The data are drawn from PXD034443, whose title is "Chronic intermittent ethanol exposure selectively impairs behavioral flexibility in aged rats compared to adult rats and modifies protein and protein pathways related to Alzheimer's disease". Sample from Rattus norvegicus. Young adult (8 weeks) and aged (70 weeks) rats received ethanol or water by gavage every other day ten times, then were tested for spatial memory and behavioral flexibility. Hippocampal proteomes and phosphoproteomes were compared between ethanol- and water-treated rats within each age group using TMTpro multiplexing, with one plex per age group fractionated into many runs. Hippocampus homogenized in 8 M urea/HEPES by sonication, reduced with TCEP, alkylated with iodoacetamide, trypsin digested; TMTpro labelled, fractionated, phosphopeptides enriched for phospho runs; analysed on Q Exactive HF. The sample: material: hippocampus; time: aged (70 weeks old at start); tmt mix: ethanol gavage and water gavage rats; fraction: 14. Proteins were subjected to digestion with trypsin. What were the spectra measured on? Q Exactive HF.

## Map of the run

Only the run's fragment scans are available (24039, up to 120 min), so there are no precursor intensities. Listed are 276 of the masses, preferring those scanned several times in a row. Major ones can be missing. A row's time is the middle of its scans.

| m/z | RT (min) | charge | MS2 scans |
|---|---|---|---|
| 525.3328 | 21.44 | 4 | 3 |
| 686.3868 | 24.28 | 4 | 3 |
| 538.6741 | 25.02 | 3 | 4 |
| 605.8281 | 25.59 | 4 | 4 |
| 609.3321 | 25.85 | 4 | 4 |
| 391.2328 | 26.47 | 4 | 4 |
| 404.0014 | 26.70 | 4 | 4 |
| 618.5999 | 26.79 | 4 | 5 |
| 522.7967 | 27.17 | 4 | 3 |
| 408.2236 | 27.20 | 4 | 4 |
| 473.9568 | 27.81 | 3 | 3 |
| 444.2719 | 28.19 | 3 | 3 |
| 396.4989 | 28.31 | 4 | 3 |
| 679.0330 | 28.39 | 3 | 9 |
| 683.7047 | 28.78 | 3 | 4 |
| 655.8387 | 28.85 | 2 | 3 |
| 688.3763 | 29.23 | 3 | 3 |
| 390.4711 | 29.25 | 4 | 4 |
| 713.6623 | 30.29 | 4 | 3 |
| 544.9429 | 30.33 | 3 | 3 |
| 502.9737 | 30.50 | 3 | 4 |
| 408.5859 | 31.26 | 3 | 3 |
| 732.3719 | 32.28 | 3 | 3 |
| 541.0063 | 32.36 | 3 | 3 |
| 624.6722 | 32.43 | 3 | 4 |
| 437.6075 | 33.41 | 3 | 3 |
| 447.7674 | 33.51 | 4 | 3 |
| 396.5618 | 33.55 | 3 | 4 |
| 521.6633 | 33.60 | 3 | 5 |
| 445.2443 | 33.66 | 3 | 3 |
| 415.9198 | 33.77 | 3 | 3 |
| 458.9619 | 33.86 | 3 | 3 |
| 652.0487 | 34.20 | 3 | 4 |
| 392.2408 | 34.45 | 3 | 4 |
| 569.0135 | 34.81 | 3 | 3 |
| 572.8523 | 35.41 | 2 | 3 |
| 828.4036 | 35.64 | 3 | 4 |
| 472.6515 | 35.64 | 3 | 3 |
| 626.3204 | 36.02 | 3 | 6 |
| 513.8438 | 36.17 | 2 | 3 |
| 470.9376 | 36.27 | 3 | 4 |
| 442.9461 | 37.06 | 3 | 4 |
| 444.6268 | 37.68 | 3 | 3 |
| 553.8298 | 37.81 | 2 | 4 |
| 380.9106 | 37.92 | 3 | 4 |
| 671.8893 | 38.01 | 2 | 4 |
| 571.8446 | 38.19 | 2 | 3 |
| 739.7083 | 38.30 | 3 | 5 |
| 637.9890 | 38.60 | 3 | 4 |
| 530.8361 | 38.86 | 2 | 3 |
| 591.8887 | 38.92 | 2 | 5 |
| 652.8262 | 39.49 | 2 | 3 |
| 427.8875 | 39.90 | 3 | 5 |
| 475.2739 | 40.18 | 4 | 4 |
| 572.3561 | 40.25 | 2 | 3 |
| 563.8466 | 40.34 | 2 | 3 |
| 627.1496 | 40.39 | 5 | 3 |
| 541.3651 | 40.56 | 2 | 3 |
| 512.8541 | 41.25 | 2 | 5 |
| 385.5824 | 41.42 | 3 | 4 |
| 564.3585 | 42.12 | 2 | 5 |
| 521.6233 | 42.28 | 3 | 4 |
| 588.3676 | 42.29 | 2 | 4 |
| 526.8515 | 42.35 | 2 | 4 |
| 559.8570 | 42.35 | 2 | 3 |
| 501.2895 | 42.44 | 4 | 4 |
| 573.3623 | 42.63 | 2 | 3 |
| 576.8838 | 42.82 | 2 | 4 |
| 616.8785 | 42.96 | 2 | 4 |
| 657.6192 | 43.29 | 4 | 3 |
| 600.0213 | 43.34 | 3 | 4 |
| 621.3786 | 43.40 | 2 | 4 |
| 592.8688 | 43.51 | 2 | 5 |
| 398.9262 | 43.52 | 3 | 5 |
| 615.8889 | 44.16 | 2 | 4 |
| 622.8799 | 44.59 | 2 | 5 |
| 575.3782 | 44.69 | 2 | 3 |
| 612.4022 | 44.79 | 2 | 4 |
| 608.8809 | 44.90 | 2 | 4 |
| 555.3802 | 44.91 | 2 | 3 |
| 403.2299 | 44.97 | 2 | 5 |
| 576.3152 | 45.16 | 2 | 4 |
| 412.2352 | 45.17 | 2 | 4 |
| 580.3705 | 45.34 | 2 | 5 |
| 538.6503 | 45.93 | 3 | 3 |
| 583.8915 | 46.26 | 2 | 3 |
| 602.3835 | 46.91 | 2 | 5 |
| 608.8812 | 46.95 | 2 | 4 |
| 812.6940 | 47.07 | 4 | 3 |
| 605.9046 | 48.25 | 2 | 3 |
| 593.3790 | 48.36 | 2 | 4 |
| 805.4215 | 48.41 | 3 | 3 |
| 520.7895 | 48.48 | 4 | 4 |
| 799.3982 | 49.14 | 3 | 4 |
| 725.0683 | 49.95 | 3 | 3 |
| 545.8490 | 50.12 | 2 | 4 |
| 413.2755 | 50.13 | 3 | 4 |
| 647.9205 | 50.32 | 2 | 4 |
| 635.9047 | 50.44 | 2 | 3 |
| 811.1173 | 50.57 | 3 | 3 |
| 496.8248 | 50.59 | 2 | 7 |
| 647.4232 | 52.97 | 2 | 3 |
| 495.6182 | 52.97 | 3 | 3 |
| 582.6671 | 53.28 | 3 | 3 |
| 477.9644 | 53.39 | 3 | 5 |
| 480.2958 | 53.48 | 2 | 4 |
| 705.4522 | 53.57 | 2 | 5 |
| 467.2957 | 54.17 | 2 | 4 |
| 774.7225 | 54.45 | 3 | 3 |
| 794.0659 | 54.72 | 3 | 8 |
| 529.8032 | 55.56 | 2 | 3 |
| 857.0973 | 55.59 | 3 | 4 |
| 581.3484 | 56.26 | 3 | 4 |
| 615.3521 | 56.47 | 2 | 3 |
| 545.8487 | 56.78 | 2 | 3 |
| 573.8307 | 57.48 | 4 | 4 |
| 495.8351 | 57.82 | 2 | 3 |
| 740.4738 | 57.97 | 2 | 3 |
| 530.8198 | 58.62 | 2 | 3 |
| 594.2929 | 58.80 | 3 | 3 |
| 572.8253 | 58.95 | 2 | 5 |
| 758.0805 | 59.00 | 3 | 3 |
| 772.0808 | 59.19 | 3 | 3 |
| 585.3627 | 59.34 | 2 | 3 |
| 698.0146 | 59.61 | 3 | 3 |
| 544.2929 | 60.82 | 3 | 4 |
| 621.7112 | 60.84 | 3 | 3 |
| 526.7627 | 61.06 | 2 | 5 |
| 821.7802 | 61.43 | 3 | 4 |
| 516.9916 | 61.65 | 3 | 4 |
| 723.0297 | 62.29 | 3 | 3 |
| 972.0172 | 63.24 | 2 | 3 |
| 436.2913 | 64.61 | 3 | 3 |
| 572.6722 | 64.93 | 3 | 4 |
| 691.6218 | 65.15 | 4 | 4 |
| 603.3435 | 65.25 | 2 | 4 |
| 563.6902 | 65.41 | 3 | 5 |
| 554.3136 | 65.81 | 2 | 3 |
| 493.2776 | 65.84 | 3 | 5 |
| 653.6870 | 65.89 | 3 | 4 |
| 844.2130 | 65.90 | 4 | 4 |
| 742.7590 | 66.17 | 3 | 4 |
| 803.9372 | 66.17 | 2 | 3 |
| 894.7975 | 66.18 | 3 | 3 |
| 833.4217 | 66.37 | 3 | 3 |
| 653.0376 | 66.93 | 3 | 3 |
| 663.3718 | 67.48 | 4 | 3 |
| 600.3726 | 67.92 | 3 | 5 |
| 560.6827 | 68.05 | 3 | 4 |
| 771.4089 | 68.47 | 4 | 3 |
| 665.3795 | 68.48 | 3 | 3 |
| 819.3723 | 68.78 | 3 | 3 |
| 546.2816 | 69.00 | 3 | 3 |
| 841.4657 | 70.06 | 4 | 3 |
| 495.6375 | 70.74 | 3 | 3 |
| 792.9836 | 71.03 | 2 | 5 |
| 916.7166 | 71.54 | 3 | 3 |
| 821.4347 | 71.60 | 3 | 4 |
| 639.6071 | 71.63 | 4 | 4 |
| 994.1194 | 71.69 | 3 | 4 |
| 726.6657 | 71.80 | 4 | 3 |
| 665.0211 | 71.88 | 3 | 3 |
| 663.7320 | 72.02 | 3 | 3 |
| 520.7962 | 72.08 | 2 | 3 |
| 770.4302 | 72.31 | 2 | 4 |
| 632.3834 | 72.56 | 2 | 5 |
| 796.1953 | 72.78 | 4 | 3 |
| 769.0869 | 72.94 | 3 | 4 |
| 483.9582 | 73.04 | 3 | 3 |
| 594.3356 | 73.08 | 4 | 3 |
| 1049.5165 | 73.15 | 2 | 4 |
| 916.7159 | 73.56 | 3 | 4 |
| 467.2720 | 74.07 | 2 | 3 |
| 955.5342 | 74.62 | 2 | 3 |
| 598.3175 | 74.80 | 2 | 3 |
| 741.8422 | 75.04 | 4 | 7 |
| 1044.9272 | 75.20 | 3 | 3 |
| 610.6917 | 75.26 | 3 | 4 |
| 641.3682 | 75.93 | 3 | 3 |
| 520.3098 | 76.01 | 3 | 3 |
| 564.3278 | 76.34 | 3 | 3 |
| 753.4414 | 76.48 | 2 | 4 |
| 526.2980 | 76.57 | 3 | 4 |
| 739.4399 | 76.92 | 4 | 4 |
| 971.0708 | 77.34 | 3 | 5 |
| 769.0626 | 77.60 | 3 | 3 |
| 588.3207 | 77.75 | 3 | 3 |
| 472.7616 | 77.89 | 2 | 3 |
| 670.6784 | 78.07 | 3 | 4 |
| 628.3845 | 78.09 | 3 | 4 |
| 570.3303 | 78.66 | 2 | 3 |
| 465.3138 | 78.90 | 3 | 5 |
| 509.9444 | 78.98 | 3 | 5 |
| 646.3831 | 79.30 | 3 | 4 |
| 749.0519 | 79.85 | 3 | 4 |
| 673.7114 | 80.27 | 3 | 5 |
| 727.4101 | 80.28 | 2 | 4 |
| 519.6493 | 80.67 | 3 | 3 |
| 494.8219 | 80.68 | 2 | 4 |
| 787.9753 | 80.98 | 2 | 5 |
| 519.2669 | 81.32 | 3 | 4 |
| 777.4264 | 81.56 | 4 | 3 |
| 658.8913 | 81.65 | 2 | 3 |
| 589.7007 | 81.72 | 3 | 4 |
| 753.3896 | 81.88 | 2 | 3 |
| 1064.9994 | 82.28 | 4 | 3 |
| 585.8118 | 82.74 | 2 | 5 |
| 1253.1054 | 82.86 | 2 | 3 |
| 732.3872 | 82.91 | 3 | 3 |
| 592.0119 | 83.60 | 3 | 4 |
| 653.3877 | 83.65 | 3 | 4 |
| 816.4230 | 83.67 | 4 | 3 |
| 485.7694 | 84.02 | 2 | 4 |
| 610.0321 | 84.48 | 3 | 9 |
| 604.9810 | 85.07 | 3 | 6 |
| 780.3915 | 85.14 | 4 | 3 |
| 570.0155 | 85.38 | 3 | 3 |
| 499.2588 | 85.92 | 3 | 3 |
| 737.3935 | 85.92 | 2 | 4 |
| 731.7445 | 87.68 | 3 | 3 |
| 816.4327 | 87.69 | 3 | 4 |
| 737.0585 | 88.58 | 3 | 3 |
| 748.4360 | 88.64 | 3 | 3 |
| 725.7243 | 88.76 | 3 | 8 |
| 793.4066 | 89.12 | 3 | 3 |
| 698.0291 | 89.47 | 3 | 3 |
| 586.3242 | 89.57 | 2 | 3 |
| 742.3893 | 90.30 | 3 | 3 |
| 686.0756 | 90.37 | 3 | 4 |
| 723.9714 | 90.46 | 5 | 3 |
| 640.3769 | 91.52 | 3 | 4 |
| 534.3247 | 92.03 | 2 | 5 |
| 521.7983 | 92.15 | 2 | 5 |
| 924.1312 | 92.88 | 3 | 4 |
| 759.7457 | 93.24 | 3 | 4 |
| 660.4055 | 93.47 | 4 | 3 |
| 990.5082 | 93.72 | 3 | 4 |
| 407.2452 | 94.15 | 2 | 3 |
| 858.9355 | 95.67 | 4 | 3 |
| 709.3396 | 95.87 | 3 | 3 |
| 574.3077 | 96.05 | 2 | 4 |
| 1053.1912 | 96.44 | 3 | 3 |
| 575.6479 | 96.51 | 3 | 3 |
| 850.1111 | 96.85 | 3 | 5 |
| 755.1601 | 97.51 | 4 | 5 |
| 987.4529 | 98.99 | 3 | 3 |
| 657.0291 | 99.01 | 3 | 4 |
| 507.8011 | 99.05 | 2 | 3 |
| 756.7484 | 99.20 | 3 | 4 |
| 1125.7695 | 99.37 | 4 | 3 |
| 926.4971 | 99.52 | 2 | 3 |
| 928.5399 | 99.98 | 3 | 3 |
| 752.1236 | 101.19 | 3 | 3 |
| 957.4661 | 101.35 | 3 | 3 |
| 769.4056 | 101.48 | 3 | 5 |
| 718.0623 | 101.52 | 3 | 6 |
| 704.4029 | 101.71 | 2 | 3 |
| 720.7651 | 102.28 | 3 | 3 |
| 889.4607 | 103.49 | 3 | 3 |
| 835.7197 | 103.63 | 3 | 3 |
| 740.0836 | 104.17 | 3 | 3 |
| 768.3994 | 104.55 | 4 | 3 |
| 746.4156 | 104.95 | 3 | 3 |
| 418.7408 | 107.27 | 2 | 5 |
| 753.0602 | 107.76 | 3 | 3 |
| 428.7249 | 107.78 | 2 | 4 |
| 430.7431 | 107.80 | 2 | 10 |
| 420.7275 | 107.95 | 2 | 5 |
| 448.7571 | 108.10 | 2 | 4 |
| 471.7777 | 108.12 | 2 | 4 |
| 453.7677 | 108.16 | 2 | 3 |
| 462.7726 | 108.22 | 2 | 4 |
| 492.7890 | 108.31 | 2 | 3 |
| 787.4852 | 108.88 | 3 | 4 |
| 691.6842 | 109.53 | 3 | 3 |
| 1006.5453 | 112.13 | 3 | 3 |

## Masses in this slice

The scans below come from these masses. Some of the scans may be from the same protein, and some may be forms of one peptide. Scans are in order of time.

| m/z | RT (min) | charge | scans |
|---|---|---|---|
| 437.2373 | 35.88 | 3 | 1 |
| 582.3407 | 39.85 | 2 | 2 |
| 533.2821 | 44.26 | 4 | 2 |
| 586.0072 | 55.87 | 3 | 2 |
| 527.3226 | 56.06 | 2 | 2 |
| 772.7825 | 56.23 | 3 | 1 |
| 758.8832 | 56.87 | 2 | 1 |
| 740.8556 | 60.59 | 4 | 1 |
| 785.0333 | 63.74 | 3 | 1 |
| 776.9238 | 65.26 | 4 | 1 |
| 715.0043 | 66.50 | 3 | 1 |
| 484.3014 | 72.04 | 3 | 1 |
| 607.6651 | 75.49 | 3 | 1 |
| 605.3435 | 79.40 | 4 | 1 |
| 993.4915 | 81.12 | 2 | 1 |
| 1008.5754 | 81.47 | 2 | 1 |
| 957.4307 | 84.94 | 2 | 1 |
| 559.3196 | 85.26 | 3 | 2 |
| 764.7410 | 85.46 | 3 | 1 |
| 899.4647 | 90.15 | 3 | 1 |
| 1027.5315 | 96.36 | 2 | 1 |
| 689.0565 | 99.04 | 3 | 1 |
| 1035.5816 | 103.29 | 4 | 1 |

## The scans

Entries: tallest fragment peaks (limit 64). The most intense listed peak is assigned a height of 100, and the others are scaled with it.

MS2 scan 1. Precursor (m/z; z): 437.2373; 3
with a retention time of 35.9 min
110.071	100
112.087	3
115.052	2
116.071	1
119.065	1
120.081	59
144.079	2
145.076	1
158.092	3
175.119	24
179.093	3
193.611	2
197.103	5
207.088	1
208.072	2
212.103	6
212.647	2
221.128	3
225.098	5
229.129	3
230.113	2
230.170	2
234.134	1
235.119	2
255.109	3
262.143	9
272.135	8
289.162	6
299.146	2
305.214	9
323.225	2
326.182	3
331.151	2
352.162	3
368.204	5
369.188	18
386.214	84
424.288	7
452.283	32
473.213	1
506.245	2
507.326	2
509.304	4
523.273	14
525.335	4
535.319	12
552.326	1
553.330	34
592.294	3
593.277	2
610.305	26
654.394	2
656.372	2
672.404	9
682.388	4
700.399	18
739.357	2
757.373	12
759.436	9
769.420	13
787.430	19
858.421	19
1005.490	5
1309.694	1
Top candidate: [+304.2071]-FTFSHPNR (99%)
Protein: Protein arginine N-methyltransferase 5 (Prmt5, A6KGU5)
Ions assigned: imm. H (110.071), y(3) (386.214), imm. F (120.081), b(2) (553.330), b(1) (452.283), y(5) (610.305), y(1) (175.119), y(7) (858.421), b(4) (787.430), y(3)-NH3 (369.188), b(3) (700.399), y(4) (523.273), b(4)-H2O (769.420), y(6) (757.373), b(2)-H2O (535.319), a(3) (672.404), y(4) 2+ (262.143), intact tag (305.214), a(4) (759.436), y(2)-NH3 (272.135), a(1) (424.288), y(2) (289.162), internal PN (212.103), internal SH (225.098), y(3)-H2O (368.204), internal SH-CO (197.103), b(3)-H2O (682.388), a(2) (525.335), y(1)-NH3 (158.092), imm. R-NH3 (112.087), y(5)-H2O (592.294), internal HP (235.119), y(6)-H2O (739.357), y(5)-NH3 (593.277), y(4)-NH3 (506.245), y(3) 2+ (193.611), parent (1309.694), internal TFSH (473.213), internal SH-H2O (207.088)

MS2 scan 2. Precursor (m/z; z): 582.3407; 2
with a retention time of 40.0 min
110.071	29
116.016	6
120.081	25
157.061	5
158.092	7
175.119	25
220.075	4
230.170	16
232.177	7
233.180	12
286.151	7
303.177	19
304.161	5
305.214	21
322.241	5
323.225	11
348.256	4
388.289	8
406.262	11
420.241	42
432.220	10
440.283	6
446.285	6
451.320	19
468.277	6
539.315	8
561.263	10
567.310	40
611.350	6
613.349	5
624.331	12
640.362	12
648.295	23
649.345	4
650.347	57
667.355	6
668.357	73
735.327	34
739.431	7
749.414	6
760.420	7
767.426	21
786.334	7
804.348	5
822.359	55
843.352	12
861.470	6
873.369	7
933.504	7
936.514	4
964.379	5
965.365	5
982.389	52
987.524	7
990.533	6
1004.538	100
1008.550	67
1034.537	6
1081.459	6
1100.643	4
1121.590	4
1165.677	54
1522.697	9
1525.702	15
Top candidate: unassigned

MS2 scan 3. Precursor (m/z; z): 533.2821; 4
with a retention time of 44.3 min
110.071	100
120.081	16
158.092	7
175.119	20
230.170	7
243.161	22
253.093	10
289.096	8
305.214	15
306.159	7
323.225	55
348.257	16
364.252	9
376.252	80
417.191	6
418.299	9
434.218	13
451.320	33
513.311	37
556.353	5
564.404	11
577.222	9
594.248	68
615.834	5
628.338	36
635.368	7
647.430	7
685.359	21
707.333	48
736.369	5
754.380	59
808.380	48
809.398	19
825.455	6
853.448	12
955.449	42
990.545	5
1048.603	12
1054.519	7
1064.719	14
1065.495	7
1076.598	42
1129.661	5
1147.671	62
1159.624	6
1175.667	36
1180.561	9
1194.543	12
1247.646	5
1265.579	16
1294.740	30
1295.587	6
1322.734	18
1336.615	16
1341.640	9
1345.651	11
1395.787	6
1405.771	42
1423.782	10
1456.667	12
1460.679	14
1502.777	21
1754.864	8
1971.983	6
Top candidate: no peptide assigned

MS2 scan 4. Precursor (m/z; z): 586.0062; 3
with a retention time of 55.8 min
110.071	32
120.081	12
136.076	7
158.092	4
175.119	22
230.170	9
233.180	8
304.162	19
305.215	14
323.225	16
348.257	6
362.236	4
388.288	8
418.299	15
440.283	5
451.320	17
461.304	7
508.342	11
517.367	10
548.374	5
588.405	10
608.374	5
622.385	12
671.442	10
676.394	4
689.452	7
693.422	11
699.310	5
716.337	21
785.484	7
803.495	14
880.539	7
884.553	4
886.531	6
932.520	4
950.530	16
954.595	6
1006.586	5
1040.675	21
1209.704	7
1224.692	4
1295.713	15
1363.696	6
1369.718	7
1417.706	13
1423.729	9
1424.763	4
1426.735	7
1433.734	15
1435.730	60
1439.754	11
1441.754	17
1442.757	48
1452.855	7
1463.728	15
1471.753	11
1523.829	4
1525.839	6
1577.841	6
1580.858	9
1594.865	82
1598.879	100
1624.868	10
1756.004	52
Top candidate: [+304.2071]-GVFK[+304.2071]PWEER (99%)
Protein: PITH domain-containing protein 1 (Pithd1, A0A8I6AJ04)
Ions assigned: parent (1756.004), y(1) (175.119), y(5) (716.337), b(4) (1040.675), y(2) (304.162), y(7) (1295.713), intact tag (305.215), imm. F (120.081), b(7) (1452.855), b(2) (461.304), b(3) (608.374), y(5)-NH3 (699.310), y(1)-NH3 (158.092), b(1) (362.236)

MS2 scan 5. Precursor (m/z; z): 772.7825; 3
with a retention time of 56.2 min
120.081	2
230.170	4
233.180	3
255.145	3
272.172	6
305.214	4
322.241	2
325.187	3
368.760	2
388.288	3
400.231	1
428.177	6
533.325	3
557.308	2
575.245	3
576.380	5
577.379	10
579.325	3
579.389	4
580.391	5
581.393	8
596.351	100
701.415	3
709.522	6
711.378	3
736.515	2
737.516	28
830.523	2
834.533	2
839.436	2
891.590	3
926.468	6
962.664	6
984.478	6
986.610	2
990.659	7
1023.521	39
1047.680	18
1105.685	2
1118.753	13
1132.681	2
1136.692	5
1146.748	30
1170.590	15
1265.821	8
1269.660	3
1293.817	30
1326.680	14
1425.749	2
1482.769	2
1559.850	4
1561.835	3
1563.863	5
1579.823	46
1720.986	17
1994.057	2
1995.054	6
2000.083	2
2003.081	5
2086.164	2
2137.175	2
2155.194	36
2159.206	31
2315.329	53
Top candidate: [+304.2071]-K[+304.2071]PGVGVFPSQDPVQPR (99%)
Protein: a variant or close relative of Synergin gamma (Synrg, Q9JKC9)
Ions assigned: y(5) (596.351), y(15) (1579.823), y(9) (1023.521), b(7) (1293.817), b(6) (1146.748), b(1) (737.516), b(5) (1047.680), b(11) (1720.986), y(10) (1170.590), y(12) (1326.680), a(6) (1118.753), a(7) (1265.821), b(4) (990.659), a(4) (962.664), y(8) (926.468), y(2) (272.172), internal PSQD (428.177), a(1) (709.522), intact tag (305.214), y(2)-NH3 (255.145), internal PVQ (325.187), y(6) (711.378), y(5)-NH3 (579.325), b(3) (891.590), y(11) (1269.660), y(14) (1482.769), y(7) (839.436), y(13) (1425.749), internal PGVGVF (557.308), imm. F (120.081), y(3) (400.231)

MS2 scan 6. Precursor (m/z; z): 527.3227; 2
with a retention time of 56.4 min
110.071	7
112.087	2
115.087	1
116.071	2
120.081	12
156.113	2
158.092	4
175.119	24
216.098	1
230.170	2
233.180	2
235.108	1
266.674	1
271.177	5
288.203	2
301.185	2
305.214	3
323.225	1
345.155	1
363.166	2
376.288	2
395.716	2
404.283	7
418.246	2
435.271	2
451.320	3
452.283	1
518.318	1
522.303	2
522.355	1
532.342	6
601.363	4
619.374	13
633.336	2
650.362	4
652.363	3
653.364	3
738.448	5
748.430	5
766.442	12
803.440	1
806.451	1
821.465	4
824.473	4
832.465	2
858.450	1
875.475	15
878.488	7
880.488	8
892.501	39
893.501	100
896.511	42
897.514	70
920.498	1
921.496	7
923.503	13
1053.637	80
Top candidate: [+304.2071]-GLGSFLR (60%)
Protein: DNA polymerase epsilon catalytic subunit (Pole, D3Z8X4), if the peptide is right
Ions assigned: parent (1053.637), y(1) (175.119), b(4) (619.374), imm. F (120.081), b(5) (766.442), b(3) (532.342), b(5)-H2O (748.430), a(5) (738.448), y(2)-NH3 (271.177), y(1)-NH3 (158.092), b(4)-H2O (601.363), intact tag (305.214), imm. R-NH3 (112.087), y(2) (288.203), y(4) (522.303), y(3)-NH3 (418.246), y(3) (435.271), parent-H2O 2+ (518.318)

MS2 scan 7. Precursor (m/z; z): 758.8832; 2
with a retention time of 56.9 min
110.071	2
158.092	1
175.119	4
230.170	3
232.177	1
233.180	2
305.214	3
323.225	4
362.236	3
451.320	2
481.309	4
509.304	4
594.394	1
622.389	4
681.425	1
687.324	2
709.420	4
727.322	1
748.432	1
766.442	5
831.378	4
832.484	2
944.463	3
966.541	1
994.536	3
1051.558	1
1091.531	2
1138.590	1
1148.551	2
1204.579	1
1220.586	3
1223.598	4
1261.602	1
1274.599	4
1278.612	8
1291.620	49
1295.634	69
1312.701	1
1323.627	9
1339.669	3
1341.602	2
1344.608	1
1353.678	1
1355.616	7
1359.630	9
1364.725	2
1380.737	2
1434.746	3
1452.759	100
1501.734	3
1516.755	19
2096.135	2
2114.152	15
Top candidate: [+304.2071]-GFLSGPMGSGM[+15.9949]R (90%)
Protein: Myelin expression factor 2 (Myef2, A0A0G2K402)
Ions assigned: parent (1516.755), b(5) (766.442), y(1) (175.119), y(9)-CH4SO (831.378), b(3) (622.389), b(2) (509.304), a(2) (481.309), b(4) (709.420), y(10)-CH4SO (944.463), b(7) (994.536), intact tag (305.214), b(1) (362.236), y(11)-CH4SO (1091.531), y(7)-CH4SO (687.324), b(8) (1051.558), b(5)-H2O (748.432), y(1)-NH3 (158.092), a(3) (594.394), a(7) (966.541), a(4) (681.425), b(9) (1138.590)

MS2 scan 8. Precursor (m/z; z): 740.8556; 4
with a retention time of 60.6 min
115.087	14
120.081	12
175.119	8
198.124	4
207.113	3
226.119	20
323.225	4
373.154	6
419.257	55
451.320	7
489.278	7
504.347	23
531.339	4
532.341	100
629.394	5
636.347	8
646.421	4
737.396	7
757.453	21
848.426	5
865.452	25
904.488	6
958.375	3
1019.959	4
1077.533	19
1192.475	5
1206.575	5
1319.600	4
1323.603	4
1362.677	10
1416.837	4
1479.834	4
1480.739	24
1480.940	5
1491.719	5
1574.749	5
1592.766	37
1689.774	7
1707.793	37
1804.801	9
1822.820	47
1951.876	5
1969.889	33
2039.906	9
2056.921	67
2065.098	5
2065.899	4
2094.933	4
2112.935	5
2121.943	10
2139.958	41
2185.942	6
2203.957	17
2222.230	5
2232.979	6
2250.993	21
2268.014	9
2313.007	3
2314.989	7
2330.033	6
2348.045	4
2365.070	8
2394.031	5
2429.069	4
Top candidate: [+304.2071]-NIPQM[+15.9949]SFDDTEREPDQTFSLNR (99%)
Protein: PITH domain-containing protein 1 (Pithd1, A0A8I6AJ04)
Ions assigned: b(2) (532.341), y(17) (2056.921), b(1) (419.257), y(15) (1822.820), y(18)-CH4SO (2139.958), y(14) (1707.793), y(13) (1592.766), y(16) (1969.889), y(7) (865.452), a(2) (504.347), b(4) (757.453), internal PQ (226.119), y(9) (1077.533), y(18) (2203.957), imm. F (120.081), y(11) (1362.677), y(15)-H2O (1804.801), y(17)-NH3 (2039.906), y(19)-CH4SO (2268.014), y(5) (636.347), y(20)-CH4SO (2365.070), y(1) (175.119), y(6) (737.396), y(14)-H2O (1689.774), y(19)-NH3 (2314.989), y(4) (489.278), internal PQM[+15.9949] (373.154), y(18)-H2O (2185.942), b(5) (904.488), b(3) (629.394), y(10) (1206.575), y(13)-H2O (1574.749), y(12) (1491.719), y(16)-H2O (1951.876), y(7)-NH3 (848.426), y(20) (2429.069), y(17)-H2O 2+ (1019.959), internal PQ-CO (198.124)

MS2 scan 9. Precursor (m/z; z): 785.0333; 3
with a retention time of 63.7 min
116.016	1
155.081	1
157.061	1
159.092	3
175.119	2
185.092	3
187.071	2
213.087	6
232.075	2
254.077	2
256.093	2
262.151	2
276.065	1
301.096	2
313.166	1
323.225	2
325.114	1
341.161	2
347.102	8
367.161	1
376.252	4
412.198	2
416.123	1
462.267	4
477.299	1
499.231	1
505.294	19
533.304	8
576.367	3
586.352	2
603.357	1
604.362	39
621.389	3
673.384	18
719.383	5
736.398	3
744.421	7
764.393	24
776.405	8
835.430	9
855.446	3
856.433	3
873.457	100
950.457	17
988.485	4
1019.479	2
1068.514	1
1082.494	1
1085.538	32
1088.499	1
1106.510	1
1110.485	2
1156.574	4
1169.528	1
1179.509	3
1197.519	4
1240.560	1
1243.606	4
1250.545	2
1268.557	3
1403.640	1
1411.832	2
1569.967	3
Top candidate: [+304.2071]-AEVC[+57.0215]ADC[+57.0215]SAPDPGWASISR (99%)
Protein: ARF GTPase-activating protein GIT1 (Git1, Q9Z272)
Ions assigned: y(8) (873.457), b(3) (604.362), y(10) (1085.538), b(4) (764.393), b(2) (505.294), b(6) (950.457), b(5) (835.430), internal C[+57.0215]AD (347.102), y(5) (533.304), y(7) (776.405), internal PD (213.087), y(6) (719.383), y(4) (462.267), y(9) (988.485), y(12) (1243.606), b(1) (376.252), y(11) (1156.574), b(8) (1197.519), b(9) (1268.557), y(8)-NH3 (856.433), y(8)-H2O (855.446), internal PD-CO (185.092), imm. W (159.092), a(4) (736.398), a(3) (576.367), b(8)-H2O (1179.509), b(7) (1110.485), y(2) (262.151), internal PGWA (412.198), internal PGW (341.161), y(1) (175.119), internal C[+57.0215]A (232.075), b(3)-H2O (586.352), b(9)-H2O (1250.545), internal AD (187.071), internal PG (155.081), a(7) (1082.494), a(9) (1240.560), y(13) (1403.640), internal PGWAS (499.231), internal DC[+57.0215] (276.065), a(2) (477.299), y(10)-NH3 (1068.514), internal PDPG (367.161), a(8) (1169.528)

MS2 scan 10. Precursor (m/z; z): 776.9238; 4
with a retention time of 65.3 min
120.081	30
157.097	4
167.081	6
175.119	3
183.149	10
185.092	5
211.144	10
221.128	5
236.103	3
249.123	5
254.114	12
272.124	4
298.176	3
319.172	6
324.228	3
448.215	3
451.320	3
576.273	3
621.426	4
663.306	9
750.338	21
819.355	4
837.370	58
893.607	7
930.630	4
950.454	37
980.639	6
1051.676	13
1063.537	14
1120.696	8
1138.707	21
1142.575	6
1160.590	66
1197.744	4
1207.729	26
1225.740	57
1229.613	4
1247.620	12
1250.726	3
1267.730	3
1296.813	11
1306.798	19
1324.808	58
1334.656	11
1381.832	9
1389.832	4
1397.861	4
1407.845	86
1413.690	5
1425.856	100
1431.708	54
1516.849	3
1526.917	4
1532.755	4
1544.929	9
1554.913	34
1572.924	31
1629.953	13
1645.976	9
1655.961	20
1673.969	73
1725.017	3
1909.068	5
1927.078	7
Top candidate: [+304.2071]-K[+304.2071]GVSASSVTFTPSSPLLSSSQEGSR (99%)
Protein: ARF GTPase-activating protein GIT1 (Git1, Q9Z272)
Ions assigned: b(9) (1425.856), b(9)-H2O (1407.845), b(11) (1673.969), y(11) (1160.590), y(8) (837.370), b(8) (1324.808), b(7) (1225.740), y(14) (1431.708), y(9) (950.454), b(10)-H2O (1554.913), b(10) (1572.924), imm. F (120.081), b(7)-H2O (1207.729), b(6) (1138.707), y(7) (750.338), b(11)-H2O (1655.961), b(8)-H2O (1306.798), y(10) (1063.537), b(5) (1051.676), internal PSS-H2O (254.114), y(12) (1247.620), y(13) (1334.656), a(8) (1296.813), internal PL-CO (183.149), internal PL (211.144), a(10) (1544.929), y(6) (663.306), a(11) (1645.976), b(6)-H2O (1120.696), b(3) (893.607), b(14)-H2O (1927.078), internal PS-H2O (167.081), y(3) (319.172), b(4) (980.639), y(11)-H2O (1142.575), internal TF-CO (221.128), internal TF (249.123), y(14)-H2O (1413.690), internal PS (185.092), a(7) (1197.744), internal PSS (272.124), y(15) (1532.755), a(9) (1397.861), y(8)-H2O (819.355), y(12)-H2O (1229.613), internal GV (157.097), y(1) (175.119), y(5) (576.273), y(4) (448.215), internal SPL (298.176), internal PLL (324.228)

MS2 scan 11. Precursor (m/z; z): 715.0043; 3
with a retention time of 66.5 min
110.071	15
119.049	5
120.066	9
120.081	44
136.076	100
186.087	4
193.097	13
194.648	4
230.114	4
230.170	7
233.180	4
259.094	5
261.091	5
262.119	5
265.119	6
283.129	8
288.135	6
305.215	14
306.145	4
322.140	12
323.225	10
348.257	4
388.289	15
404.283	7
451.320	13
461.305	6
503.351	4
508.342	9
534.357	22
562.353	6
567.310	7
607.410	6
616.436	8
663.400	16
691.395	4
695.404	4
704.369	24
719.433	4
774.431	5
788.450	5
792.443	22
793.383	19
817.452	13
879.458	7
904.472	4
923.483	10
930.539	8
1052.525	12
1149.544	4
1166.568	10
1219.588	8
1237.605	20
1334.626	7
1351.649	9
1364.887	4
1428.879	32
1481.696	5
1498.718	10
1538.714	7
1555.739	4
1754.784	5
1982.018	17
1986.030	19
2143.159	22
Top candidate: TK[+304.2071]EEMENANFGFTGYT (99%)
Protein: NADH dehydrogenase [ubiquinone] 1 alpha subcomplex subunit 13 (rCG_38845, A6KAA4)
Ions assigned: imm. Y (136.076), imm. F (120.081), b(4) (792.443), b(2) (534.357), b(8) (1237.605), b(3) (663.400), intact tag (305.215), b(6) (1052.525), y(3)-H2O (322.140), b(10) (1498.718), b(7) (1166.568), b(5) (923.483), y(1) (120.066), b(9) (1351.649), b(8)-H2O (1219.588), y(2) (283.129), b(11)-NH3 (1538.714), b(9)-NH3 (1334.626), internal GFT-H2O (288.135), y(2)-H2O (265.119), internal K[+304.2071]E (562.353), internal EM (261.091), b(4)-H2O (774.431), internal EE (259.094), internal NF (262.119), b(10)-NH3 (1481.696), internal NA (186.087), internal K[+304.2071]EE (691.395), b(11) (1555.739), internal GFT (306.145), b(7)-NH3 (1149.544)

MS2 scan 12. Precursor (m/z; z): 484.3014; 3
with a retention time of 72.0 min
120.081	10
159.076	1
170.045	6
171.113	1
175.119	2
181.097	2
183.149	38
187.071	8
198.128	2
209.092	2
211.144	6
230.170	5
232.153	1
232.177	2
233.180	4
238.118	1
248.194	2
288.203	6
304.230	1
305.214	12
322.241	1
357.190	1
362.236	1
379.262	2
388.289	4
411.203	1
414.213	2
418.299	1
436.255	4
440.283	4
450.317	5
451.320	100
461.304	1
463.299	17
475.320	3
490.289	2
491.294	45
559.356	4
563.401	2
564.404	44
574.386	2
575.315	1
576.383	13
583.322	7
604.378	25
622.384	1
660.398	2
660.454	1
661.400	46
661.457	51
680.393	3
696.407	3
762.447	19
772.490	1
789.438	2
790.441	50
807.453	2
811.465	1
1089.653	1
Top candidate: [+304.2071]-WLGEPIK[+304.2071] (99%)
Protein: Protein arginine N-methyltransferase 5 (Prmt5, A6KGU5)
Ions assigned: y(1) (451.320), y(3) (661.457), b(4) (790.441), b(3) (661.400), b(1) (491.294), y(2) (564.404), internal PI-CO (183.149), b(2) (604.378), a(4) (762.447), a(1) (463.299), a(2) (576.383), intact tag (305.214), internal GE (187.071), internal PI (211.144), internal LG (171.113), internal GE-CO (159.076), y(4)-H2O (772.490)

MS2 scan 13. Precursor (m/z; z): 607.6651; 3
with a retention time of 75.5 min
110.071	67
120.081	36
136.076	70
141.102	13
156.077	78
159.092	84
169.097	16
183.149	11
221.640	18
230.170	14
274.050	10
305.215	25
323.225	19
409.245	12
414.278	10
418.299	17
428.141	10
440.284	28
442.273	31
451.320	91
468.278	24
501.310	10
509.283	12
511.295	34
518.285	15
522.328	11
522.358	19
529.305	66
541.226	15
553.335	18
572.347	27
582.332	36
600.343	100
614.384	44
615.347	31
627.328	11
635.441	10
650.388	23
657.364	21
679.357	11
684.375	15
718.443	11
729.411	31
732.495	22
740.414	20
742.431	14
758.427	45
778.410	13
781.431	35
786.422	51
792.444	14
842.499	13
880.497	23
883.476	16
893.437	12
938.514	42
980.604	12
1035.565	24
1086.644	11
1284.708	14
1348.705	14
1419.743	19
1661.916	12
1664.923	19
Top candidate: [+304.2071]-HSAWPPTLLQMVH (99%)
Protein: ARF GTPase-activating protein GIT1 (Git1, Q9Z272)
Ions assigned: b(3) (600.343), imm. W (159.092), y(1) (156.077), imm. H (110.071), b(2) (529.305), b(4) (786.422), a(4) (758.427), y(8) (938.514), b(3)-H2O (582.332), b(2)-H2O (511.295), b(1) (442.273), a(3) (572.347), intact tag (305.215), y(9) (1035.565), internal PPTLLQ (650.388), y(6) (740.414), internal PTLLQ (553.335), b(1) 2+ (221.640), b(5) (883.476), internal PTLLQM (684.375), y(9) 2+ (518.285), internal PPTL (409.245), y(9)-H2O 2+ (509.283), internal PPTLL (522.328), y(5) (627.328), a(1) (414.278), a(2) (501.310)

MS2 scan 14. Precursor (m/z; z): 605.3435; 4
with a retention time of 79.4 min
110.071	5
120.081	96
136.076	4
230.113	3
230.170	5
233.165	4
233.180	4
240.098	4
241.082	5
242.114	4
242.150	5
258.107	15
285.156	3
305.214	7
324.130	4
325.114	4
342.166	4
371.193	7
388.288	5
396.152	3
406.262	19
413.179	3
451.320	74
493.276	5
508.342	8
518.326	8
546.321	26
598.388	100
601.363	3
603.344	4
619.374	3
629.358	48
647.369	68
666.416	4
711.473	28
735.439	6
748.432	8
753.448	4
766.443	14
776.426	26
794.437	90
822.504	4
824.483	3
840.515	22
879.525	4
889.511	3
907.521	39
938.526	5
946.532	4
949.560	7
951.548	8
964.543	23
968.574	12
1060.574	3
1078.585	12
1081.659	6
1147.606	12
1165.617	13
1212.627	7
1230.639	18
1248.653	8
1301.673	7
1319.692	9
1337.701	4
Top candidate: no confident match

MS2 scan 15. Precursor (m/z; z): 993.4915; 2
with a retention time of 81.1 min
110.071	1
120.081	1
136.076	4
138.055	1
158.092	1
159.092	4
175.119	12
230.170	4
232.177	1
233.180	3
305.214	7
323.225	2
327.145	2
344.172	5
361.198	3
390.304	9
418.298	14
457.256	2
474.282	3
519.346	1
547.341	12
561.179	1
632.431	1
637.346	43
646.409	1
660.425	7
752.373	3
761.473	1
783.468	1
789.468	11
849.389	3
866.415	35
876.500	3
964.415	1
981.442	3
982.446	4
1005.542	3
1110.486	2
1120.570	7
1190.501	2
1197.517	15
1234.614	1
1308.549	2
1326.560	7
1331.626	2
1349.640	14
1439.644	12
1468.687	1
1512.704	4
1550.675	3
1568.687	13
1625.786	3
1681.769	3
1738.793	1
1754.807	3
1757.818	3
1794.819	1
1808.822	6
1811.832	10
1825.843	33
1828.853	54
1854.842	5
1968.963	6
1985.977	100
Top candidate: [+304.2071]-IELESEDNDYLWR (99%)
Protein: Isoform 3 of Electrogenic sodium bicarbonate cotransporter 1 (Slc4a4, Q9JI66-3) (or a close relative)
Ions assigned: parent (1985.977), y(4) (637.346), y(6) (866.415), y(9) (1197.517), b(9) (1349.640), b(1) (418.298), y(12) (1568.687), b(2) (547.341), y(11) (1439.644), y(1) (175.119), b(4) (789.468), a(1) (390.304), b(7) (1120.570), intact tag (305.214), b(3) (660.425), y(10) (1326.560), y(2)-NH3 (344.172), imm. Y (136.076), imm. W (159.092), b(10) (1512.704), y(2) (361.198), b(6) (1005.542), b(5) (876.500), y(7) (981.442), y(6)-NH3 (849.389), y(3) (474.282), y(5) (752.373), y(12)-H2O (1550.675), b(11) (1625.786), y(8) (1110.486), y(10)-H2O (1308.549), b(9)-H2O (1331.626), y(3)-NH3 (457.256), y(1)-NH3 (158.092), a(2) (519.346), y(7)-NH3 (964.415), a(4) (761.473), a(3) (632.431), b(8) (1234.614)

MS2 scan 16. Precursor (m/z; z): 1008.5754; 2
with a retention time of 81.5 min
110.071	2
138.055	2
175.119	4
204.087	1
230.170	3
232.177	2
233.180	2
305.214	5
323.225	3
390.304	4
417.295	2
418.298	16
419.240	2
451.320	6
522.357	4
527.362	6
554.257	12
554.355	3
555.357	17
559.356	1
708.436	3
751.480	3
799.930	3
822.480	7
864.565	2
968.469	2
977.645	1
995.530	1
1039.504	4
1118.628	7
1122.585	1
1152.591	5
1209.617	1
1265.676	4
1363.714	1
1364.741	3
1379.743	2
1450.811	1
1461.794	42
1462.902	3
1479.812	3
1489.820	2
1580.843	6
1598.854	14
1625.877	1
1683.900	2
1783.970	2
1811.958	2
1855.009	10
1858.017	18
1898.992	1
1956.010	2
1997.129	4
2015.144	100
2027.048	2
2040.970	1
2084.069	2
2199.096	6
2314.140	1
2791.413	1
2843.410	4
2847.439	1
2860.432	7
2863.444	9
Top candidate: [+304.2071]-LHPVILASIVDSYER (99%)
Protein: Eukaryotic translation initiation factor 3 subunit F (Eif3f, D4AC36)
Ions assigned: y(13) (1461.794), b(2) (555.357), b(1) (418.298), y(14) (1598.854), y(4) (554.257), a(2) (527.362), y(14)-H2O (1580.843), y(10) (1152.591), intact tag (305.214), y(11) (1265.676), y(1) (175.119), a(1) (390.304), y(9) (1039.504), y(12) (1364.741), y(14) 2+ (799.930), b(4) (751.480), b(11) (1462.902), b(5) (864.565), imm. H (110.071), y(8) (968.469), b(6) (977.645), b(8)-H2O 2+ (559.356)

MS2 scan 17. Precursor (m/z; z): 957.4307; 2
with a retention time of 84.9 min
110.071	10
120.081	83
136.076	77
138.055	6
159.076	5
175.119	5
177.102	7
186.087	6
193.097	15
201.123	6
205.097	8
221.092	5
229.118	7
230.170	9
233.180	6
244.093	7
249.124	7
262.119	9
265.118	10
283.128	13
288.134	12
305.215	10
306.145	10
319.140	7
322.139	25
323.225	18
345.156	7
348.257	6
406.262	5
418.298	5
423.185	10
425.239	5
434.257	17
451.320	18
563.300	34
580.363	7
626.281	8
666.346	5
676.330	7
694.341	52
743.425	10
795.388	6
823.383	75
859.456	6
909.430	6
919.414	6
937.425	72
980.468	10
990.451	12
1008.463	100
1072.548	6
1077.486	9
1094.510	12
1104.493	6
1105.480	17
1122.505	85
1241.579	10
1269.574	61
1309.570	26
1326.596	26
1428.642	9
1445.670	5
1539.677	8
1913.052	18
Relative to scan 11, the neutral mass is about 229.14 Da lighter. The peaks in common include that scan's y(2). Shifted by that mass: that scan's b(3) to 434.257 (b(1) here), b(4) to 563.300 (b(2) here), b(5) to 694.341 (b(3) here), b(6) to 823.383 (b(4) here), b(7) to 937.425 (b(5) here).
Top candidate: [+304.2071]-EEMENANFGFTGYT (99%)
Protein: NADH dehydrogenase [ubiquinone] 1 alpha subcomplex subunit 13 (rCG_38845, A6KAA4)
Ions assigned: b(6) (1008.463), b(7) (1122.505), imm. F (120.081), imm. Y (136.076), b(4) (823.383), b(5) (937.425), b(8) (1269.574), b(3) (694.341), b(2) (563.300), b(9) (1326.596), b(9)-NH3 (1309.570), y(3)-H2O (322.139), b(7)-NH3 (1105.480), b(1) (434.257), internal GY-CO (193.097), y(2) (283.128), a(7) (1094.510), internal GFT-H2O (288.134), b(6)-H2O (990.451), intact tag (305.215), a(6) (980.468), a(8) (1241.579), internal GFT (306.145), y(4)-H2O (423.185), y(2)-H2O (265.118), internal NF (262.119), internal FG (205.097), internal NFG (319.140), b(3)-H2O (676.330), internal FG-CO (177.102), internal EN (244.093), internal FT (249.124), a(4) (795.388), b(5)-H2O (919.414), internal NA (186.087), a(5) (909.430), b(7)-H2O (1104.493), a(1) (406.262), internal TG (159.076), internal GY (221.092), a(3) (666.346)

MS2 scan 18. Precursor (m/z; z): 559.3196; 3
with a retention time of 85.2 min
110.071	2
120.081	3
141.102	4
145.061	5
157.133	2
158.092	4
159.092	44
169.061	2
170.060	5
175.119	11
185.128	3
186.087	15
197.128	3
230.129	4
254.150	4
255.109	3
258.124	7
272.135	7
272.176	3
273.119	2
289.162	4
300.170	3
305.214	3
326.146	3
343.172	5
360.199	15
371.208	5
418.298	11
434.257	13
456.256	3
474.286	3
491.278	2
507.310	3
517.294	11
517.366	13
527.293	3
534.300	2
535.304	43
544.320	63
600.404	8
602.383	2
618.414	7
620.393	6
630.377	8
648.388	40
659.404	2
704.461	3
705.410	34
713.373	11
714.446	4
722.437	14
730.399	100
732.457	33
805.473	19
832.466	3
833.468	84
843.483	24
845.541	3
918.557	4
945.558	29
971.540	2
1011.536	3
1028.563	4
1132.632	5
Top candidate: [+304.2071]-ETLGQIWALANR (99%)
Protein: Synergin gamma (Synrg, Q9JKC9)
Ions assigned: y(6) (730.399), b(5) (833.468), y(5) (544.320), imm. W (159.092), b(2) (535.304), b(3) (648.388), b(4) (705.410), y(7) (843.483), a(5) (805.473), internal GQ (186.087), y(3) (360.199), b(1) (434.257), y(1) (175.119), b(2)-H2O (517.294), y(6)-NH3 (713.373), b(3)-H2O (630.377), internal WA (258.124), y(2)-NH3 (272.135), a(3) (620.393), b(7) (1132.632), internal IWA (371.208), y(3)-NH3 (343.172), y(9) (1028.563), internal WA-CO (230.129), y(2) (289.162), y(1)-NH3 (158.092), y(4)-NH3 (456.256), internal IW (300.170), y(5)-NH3 (527.293), y(9)-NH3 (1011.536), intact tag (305.214), internal AL (185.128), a(2) (507.310), internal IW-CO (272.176), internal AL-CO (157.133), y(8) (971.540)

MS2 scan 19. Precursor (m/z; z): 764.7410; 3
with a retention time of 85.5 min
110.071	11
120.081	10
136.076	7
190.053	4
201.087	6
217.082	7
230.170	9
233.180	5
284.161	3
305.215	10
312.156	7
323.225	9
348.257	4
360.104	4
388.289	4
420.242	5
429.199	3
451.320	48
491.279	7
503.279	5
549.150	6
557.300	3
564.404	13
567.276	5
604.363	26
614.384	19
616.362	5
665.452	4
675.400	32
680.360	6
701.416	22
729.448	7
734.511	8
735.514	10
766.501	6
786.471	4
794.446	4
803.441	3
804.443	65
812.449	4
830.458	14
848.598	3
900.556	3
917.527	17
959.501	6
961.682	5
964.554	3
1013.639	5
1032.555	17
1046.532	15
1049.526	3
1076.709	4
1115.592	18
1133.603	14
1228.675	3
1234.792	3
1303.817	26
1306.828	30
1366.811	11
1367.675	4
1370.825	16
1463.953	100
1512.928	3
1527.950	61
Top candidate: [+304.2071]-DAIAELDTLSEESYK[+304.2071] (99%)
Protein: 14-3-3 protein epsilon (Ywhae, P62260)
Ions assigned: b(5) (804.443), y(1) (451.320), b(4) (675.400), b(3) (604.363), y(3) (701.416), y(2) (614.384), b(8)-H2O (1115.592), b(7) (1032.555), b(6) (917.527), y(6) (1046.532), b(8) (1133.603), y(4) (830.458), intact tag (305.215), imm. Y (136.076), internal DT (217.082), b(2) (491.279), y(5) (959.501), internal AE (201.087), b(1) (420.242), y(4)-H2O (812.449), b(9)-H2O (1228.675), internal AELD (429.199)

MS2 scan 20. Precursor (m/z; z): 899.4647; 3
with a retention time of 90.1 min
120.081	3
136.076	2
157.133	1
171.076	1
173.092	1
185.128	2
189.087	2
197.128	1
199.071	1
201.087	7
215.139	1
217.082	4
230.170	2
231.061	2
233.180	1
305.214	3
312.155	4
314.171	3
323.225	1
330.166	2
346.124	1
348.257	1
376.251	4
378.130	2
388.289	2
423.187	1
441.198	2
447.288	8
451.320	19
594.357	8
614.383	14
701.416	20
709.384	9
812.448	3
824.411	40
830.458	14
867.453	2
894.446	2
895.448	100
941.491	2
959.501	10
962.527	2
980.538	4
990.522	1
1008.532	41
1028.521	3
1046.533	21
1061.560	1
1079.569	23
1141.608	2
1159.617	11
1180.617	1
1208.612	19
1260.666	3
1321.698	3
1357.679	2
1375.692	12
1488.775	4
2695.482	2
Compared with scan 19, the neutral mass is about 404.17 Da heavier. The peaks in common include that scan's y(1), y(2), y(3), y(4), y(5) and y(6). Shifted by that mass: scan 19's b(1) to 824.411 (b(5) here), b(2) to 895.448 (b(6) here), b(3) to 1008.532 (b(7) here), b(4) to 1079.569 (b(8) here), b(5) to 1208.612 (b(9) here).
Top candidate: [+304.2071]-AAFDDAIAELDTLSEESYK[+304.2071] (99%)
Protein: 14-3-3 protein epsilon (Ywhae, P62260)
Ions assigned: b(6) (895.448), b(7) (1008.532), b(5) (824.411), b(8) (1079.569), y(6) (1046.533), y(3) (701.416), b(9) (1208.612), y(1) (451.320), y(4) (830.458), y(2) (614.383), y(9) (1375.692), y(7) (1159.617), y(5) (959.501), b(4) (709.384), b(2) (447.288), b(3) (594.357), internal AE (201.087), b(1) (376.251), a(7) (980.538), y(10) (1488.775), internal LDT-H2O (312.155), internal DT (217.082), b(10) (1321.698), y(8) (1260.666), imm. F (120.081), y(4)-H2O (812.448), intact tag (305.214), internal IAE (314.171), y(6)-H2O (1028.521), internal LDT (330.166), internal DT-CO (189.087), a(6) (867.453), y(9)-H2O (1357.679), internal FDD (378.130), internal DD (231.061), y(5)-H2O (941.491), internal AI (185.128), imm. Y (136.076), y(7)-H2O (1141.608), b(7)-H2O (990.522), a(9) (1180.617), internal SEE (346.124), a(1) (348.257), internal AE-CO (173.092), internal DT-H2O (199.071), internal TL (215.139), internal TL-H2O (197.128), internal AI-CO (157.133), b(8)-H2O (1061.560)

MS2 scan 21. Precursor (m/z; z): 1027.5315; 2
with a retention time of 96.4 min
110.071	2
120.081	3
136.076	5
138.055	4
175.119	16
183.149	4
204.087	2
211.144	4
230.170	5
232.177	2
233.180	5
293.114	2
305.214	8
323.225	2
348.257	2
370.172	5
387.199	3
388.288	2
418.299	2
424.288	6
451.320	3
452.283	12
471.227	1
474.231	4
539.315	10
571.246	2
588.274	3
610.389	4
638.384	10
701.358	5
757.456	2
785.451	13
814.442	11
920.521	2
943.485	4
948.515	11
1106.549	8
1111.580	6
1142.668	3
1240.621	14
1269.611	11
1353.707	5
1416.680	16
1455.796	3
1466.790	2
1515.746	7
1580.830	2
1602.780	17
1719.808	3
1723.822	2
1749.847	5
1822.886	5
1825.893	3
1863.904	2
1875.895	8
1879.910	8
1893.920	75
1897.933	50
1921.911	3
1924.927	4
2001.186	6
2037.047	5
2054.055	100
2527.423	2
Top candidate: [+304.2071]-FSVFYYEILNSPDR (99%)
Protein: 14-3-3 protein epsilon (Ywhae, P62260)
Ions assigned: parent (2054.055), y(13) (1602.780), y(1) (175.119), y(11) (1416.680), b(7) (1240.621), b(4) (785.451), b(1) (452.283), y(7) (814.442), y(10) (1269.611), b(5) (948.515), b(2) (539.315), b(3) (638.384), y(9) (1106.549), intact tag (305.214), y(12) (1515.746), b(6) (1111.580), a(1) (424.288), imm. Y (136.076), b(8) (1353.707), y(3)-NH3 (370.172), y(6) (701.358), y(8) (943.485), a(3) (610.389), y(4) (474.231), y(3) (387.199), imm. F (120.081), y(5) (588.274), y(5)-NH3 (571.246), b(9) (1466.790), a(4) (757.456), a(5) (920.521), internal YE (293.114), b(10) (1580.830)

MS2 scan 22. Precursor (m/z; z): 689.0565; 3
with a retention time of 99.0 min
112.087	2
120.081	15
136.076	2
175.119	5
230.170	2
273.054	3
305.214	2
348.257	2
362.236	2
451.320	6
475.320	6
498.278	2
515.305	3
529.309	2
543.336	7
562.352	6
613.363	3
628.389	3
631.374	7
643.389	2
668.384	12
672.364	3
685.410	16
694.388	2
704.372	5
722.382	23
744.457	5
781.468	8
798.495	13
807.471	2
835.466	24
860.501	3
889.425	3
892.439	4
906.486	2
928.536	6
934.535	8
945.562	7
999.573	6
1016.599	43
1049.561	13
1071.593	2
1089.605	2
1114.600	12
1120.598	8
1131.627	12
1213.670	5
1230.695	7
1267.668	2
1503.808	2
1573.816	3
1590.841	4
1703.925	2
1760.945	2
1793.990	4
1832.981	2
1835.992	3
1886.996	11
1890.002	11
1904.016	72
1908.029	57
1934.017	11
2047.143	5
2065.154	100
Top candidate: [+304.2071]-GISC[+57.0215]LVDAFLGISRPR (99%)
Protein: Ral GTPase-activating protein subunit beta (Ralgapb, P86410)
Ions assigned: parent (2065.154), y(9) (1016.599), b(5) (835.466), b(4) (722.382), y(6) (685.410), imm. F (120.081), y(7) (798.495), b(7) (1049.561), y(6)-NH3 (668.384), y(10) (1131.627), y(10)-NH3 (1114.600), y(7)-NH3 (781.468), b(6) (934.535), b(8) (1120.598), y(8) (945.562), y(11) (1230.695), y(9)-NH3 (999.573), b(2) (475.320), b(3) (562.352), y(8)-NH3 (928.536), b(4)-H2O (704.372), y(11)-NH3 (1213.670), y(1) (175.119), y(14) (1590.841), b(14) (1793.990), y(5) (628.389), y(4) (515.305), y(14)-NH3 (1573.816), y(4)-NH3 (498.278), b(1) (362.236), a(5) (807.471), a(4) (694.388), intact tag (305.214), y(13) (1503.808), y(15) (1703.925), b(9) (1267.668), imm. R-NH3 (112.087)

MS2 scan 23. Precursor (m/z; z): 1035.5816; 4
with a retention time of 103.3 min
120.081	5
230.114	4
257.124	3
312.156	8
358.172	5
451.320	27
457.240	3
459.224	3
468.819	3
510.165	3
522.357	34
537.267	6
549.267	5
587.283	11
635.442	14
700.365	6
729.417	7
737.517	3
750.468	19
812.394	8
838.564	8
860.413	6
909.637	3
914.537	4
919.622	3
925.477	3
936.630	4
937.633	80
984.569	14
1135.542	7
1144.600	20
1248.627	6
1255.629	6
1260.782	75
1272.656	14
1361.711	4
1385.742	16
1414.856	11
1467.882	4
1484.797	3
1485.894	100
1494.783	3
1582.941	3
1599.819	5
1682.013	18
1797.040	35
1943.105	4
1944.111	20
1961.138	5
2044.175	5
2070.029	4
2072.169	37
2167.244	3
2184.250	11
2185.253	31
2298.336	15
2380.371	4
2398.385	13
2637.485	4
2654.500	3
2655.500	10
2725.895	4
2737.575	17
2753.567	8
Top candidate: [+304.2071]-K[+304.2071]TVPPEPGAPVDFQLLTQQVIQC[+57.0215]AYDIAK[+304.2071] (99%)
Protein: ARF GTPase-activating protein GIT1 (Git1, Q9Z272)
Ions assigned: b(9) (1485.894), b(3) (937.633), b(6) (1260.782), b(14) (2072.169), b(12) (1797.040), y(2) (522.357), b(15) (2185.253), y(1) (451.320), y(7) (1144.600), b(13) (1944.111), y(4) (750.468), b(11) (1682.013), y(9) (1385.742), b(16) (2298.336), y(8) (1272.656), y(3) (635.442), y(6) (984.569), internal PVDFQ (587.283), b(8) (1414.856), b(19) (2655.500), b(2) (838.564), internal PVD (312.156), y(8)-NH3 (1255.629), internal PVDFQL (700.365), internal PGAPVD (537.267), internal PPEPGA (549.267), internal TQQ (358.172), imm. F (120.081), a(14) (2044.175), b(9)-H2O (1467.882), b(19)-H2O (2637.485), internal TQ (230.114), b(15)-H2O (2167.244), b(1) (737.517), b(3)-H2O (919.622), internal QQ (257.124), internal PVDF (459.224), a(3) (909.637), internal TQQV (457.240), internal C[+57.0215]AYD (510.165), b(10) (1582.941)

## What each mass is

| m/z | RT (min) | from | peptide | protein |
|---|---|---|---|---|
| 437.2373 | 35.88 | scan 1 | [+304.2071]-FTFSHPNR | Prmt5 |
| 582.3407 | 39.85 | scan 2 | no label | - |
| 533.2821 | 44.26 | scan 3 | no label | - |
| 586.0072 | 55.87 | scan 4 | [+304.2071]-GVFK[+304.2071]PWEER | Pithd1 |
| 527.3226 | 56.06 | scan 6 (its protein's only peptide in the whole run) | [+304.2071]-GLGSFLR (uncertain) | Pole, if the peptide is right (rests on one peptide) |
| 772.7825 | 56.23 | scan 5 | [+304.2071]-K[+304.2071]PGVGVFPSQDPVQPR | a variant or close relative of Synrg |
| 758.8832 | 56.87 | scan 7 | [+304.2071]-GFLSGPMGSGM[+15.9949]R | Myef2 |
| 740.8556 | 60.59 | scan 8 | [+304.2071]-NIPQM[+15.9949]SFDDTEREPDQTFSLNR | Pithd1 |
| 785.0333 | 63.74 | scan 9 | [+304.2071]-AEVC[+57.0215]ADC[+57.0215]SAPDPGWASISR | Git1 |
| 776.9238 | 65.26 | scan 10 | [+304.2071]-K[+304.2071]GVSASSVTFTPSSPLLSSSQEGSR | Git1 |
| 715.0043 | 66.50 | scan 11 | TK[+304.2071]EEMENANFGFTGYT | NADH dehydrogenase [ubiquinone] 1 alpha subcomplex subunit 13 (A6KAA4) |
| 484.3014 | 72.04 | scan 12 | [+304.2071]-WLGEPIK[+304.2071] | Prmt5 |
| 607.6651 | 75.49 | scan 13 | [+304.2071]-HSAWPPTLLQMVH | Git1 |
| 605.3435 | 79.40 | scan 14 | no label | - |
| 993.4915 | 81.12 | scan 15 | [+304.2071]-IELESEDNDYLWR | Slc4a4 (or a close relative) |
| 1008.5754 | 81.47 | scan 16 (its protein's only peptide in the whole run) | [+304.2071]-LHPVILASIVDSYER | Eif3f (rests on one peptide) |
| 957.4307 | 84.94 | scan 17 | [+304.2071]-EEMENANFGFTGYT | NADH dehydrogenase [ubiquinone] 1 alpha subcomplex subunit 13 (A6KAA4) |
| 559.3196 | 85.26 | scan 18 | [+304.2071]-ETLGQIWALANR | Synrg |
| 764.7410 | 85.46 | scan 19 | [+304.2071]-DAIAELDTLSEESYK[+304.2071] | Ywhae |
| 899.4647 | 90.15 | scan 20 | [+304.2071]-AAFDDAIAELDTLSEESYK[+304.2071] | Ywhae |
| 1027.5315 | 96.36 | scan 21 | [+304.2071]-FSVFYYEILNSPDR | Ywhae |
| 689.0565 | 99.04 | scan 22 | [+304.2071]-GISC[+57.0215]LVDAFLGISRPR | Ralgapb |
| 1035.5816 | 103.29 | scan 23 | [+304.2071]-K[+304.2071]TVPPEPGAPVDFQLLTQQVIQC[+57.0215]AYDIAK[+304.2071] | Git1 |

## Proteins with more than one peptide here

- Scans 1 and 12: 2 peptides of Protein arginine N-methyltransferase 5 (Prmt5, A6KGU5). These scans cover residues 221-227 and 519-526 of its 637 residues.
- Scans 4 and 8: 2 peptides of PITH domain-containing protein 1 (Pithd1, A0A8I6AJ04). These scans cover residues 96-104 and 153-174 of its 254 residues.
- Scans 5 and 18: 2 peptides of Synergin gamma (Synrg, Q9JKC9) or of its close relatives.
- Scans 9, 10, 13 and 23: 4 peptides of ARF GTPase-activating protein GIT1 (Git1, Q9Z272). These scans cover residues 8-26, 53-65, 567-591 and 727-755 of its 770 residues.
- Scans 11 and 17: 2 peptides of NADH dehydrogenase [ubiquinone] 1 alpha subcomplex subunit 13 (rCG_38845, A6KAA4). These scans cover residues 95-110 of its 110 residues.
- Scans 19, 20 and 21: 3 peptides of 14-3-3 protein epsilon (Ywhae, P62260). These scans cover residues 177-190 and 197-215 of its 255 residues.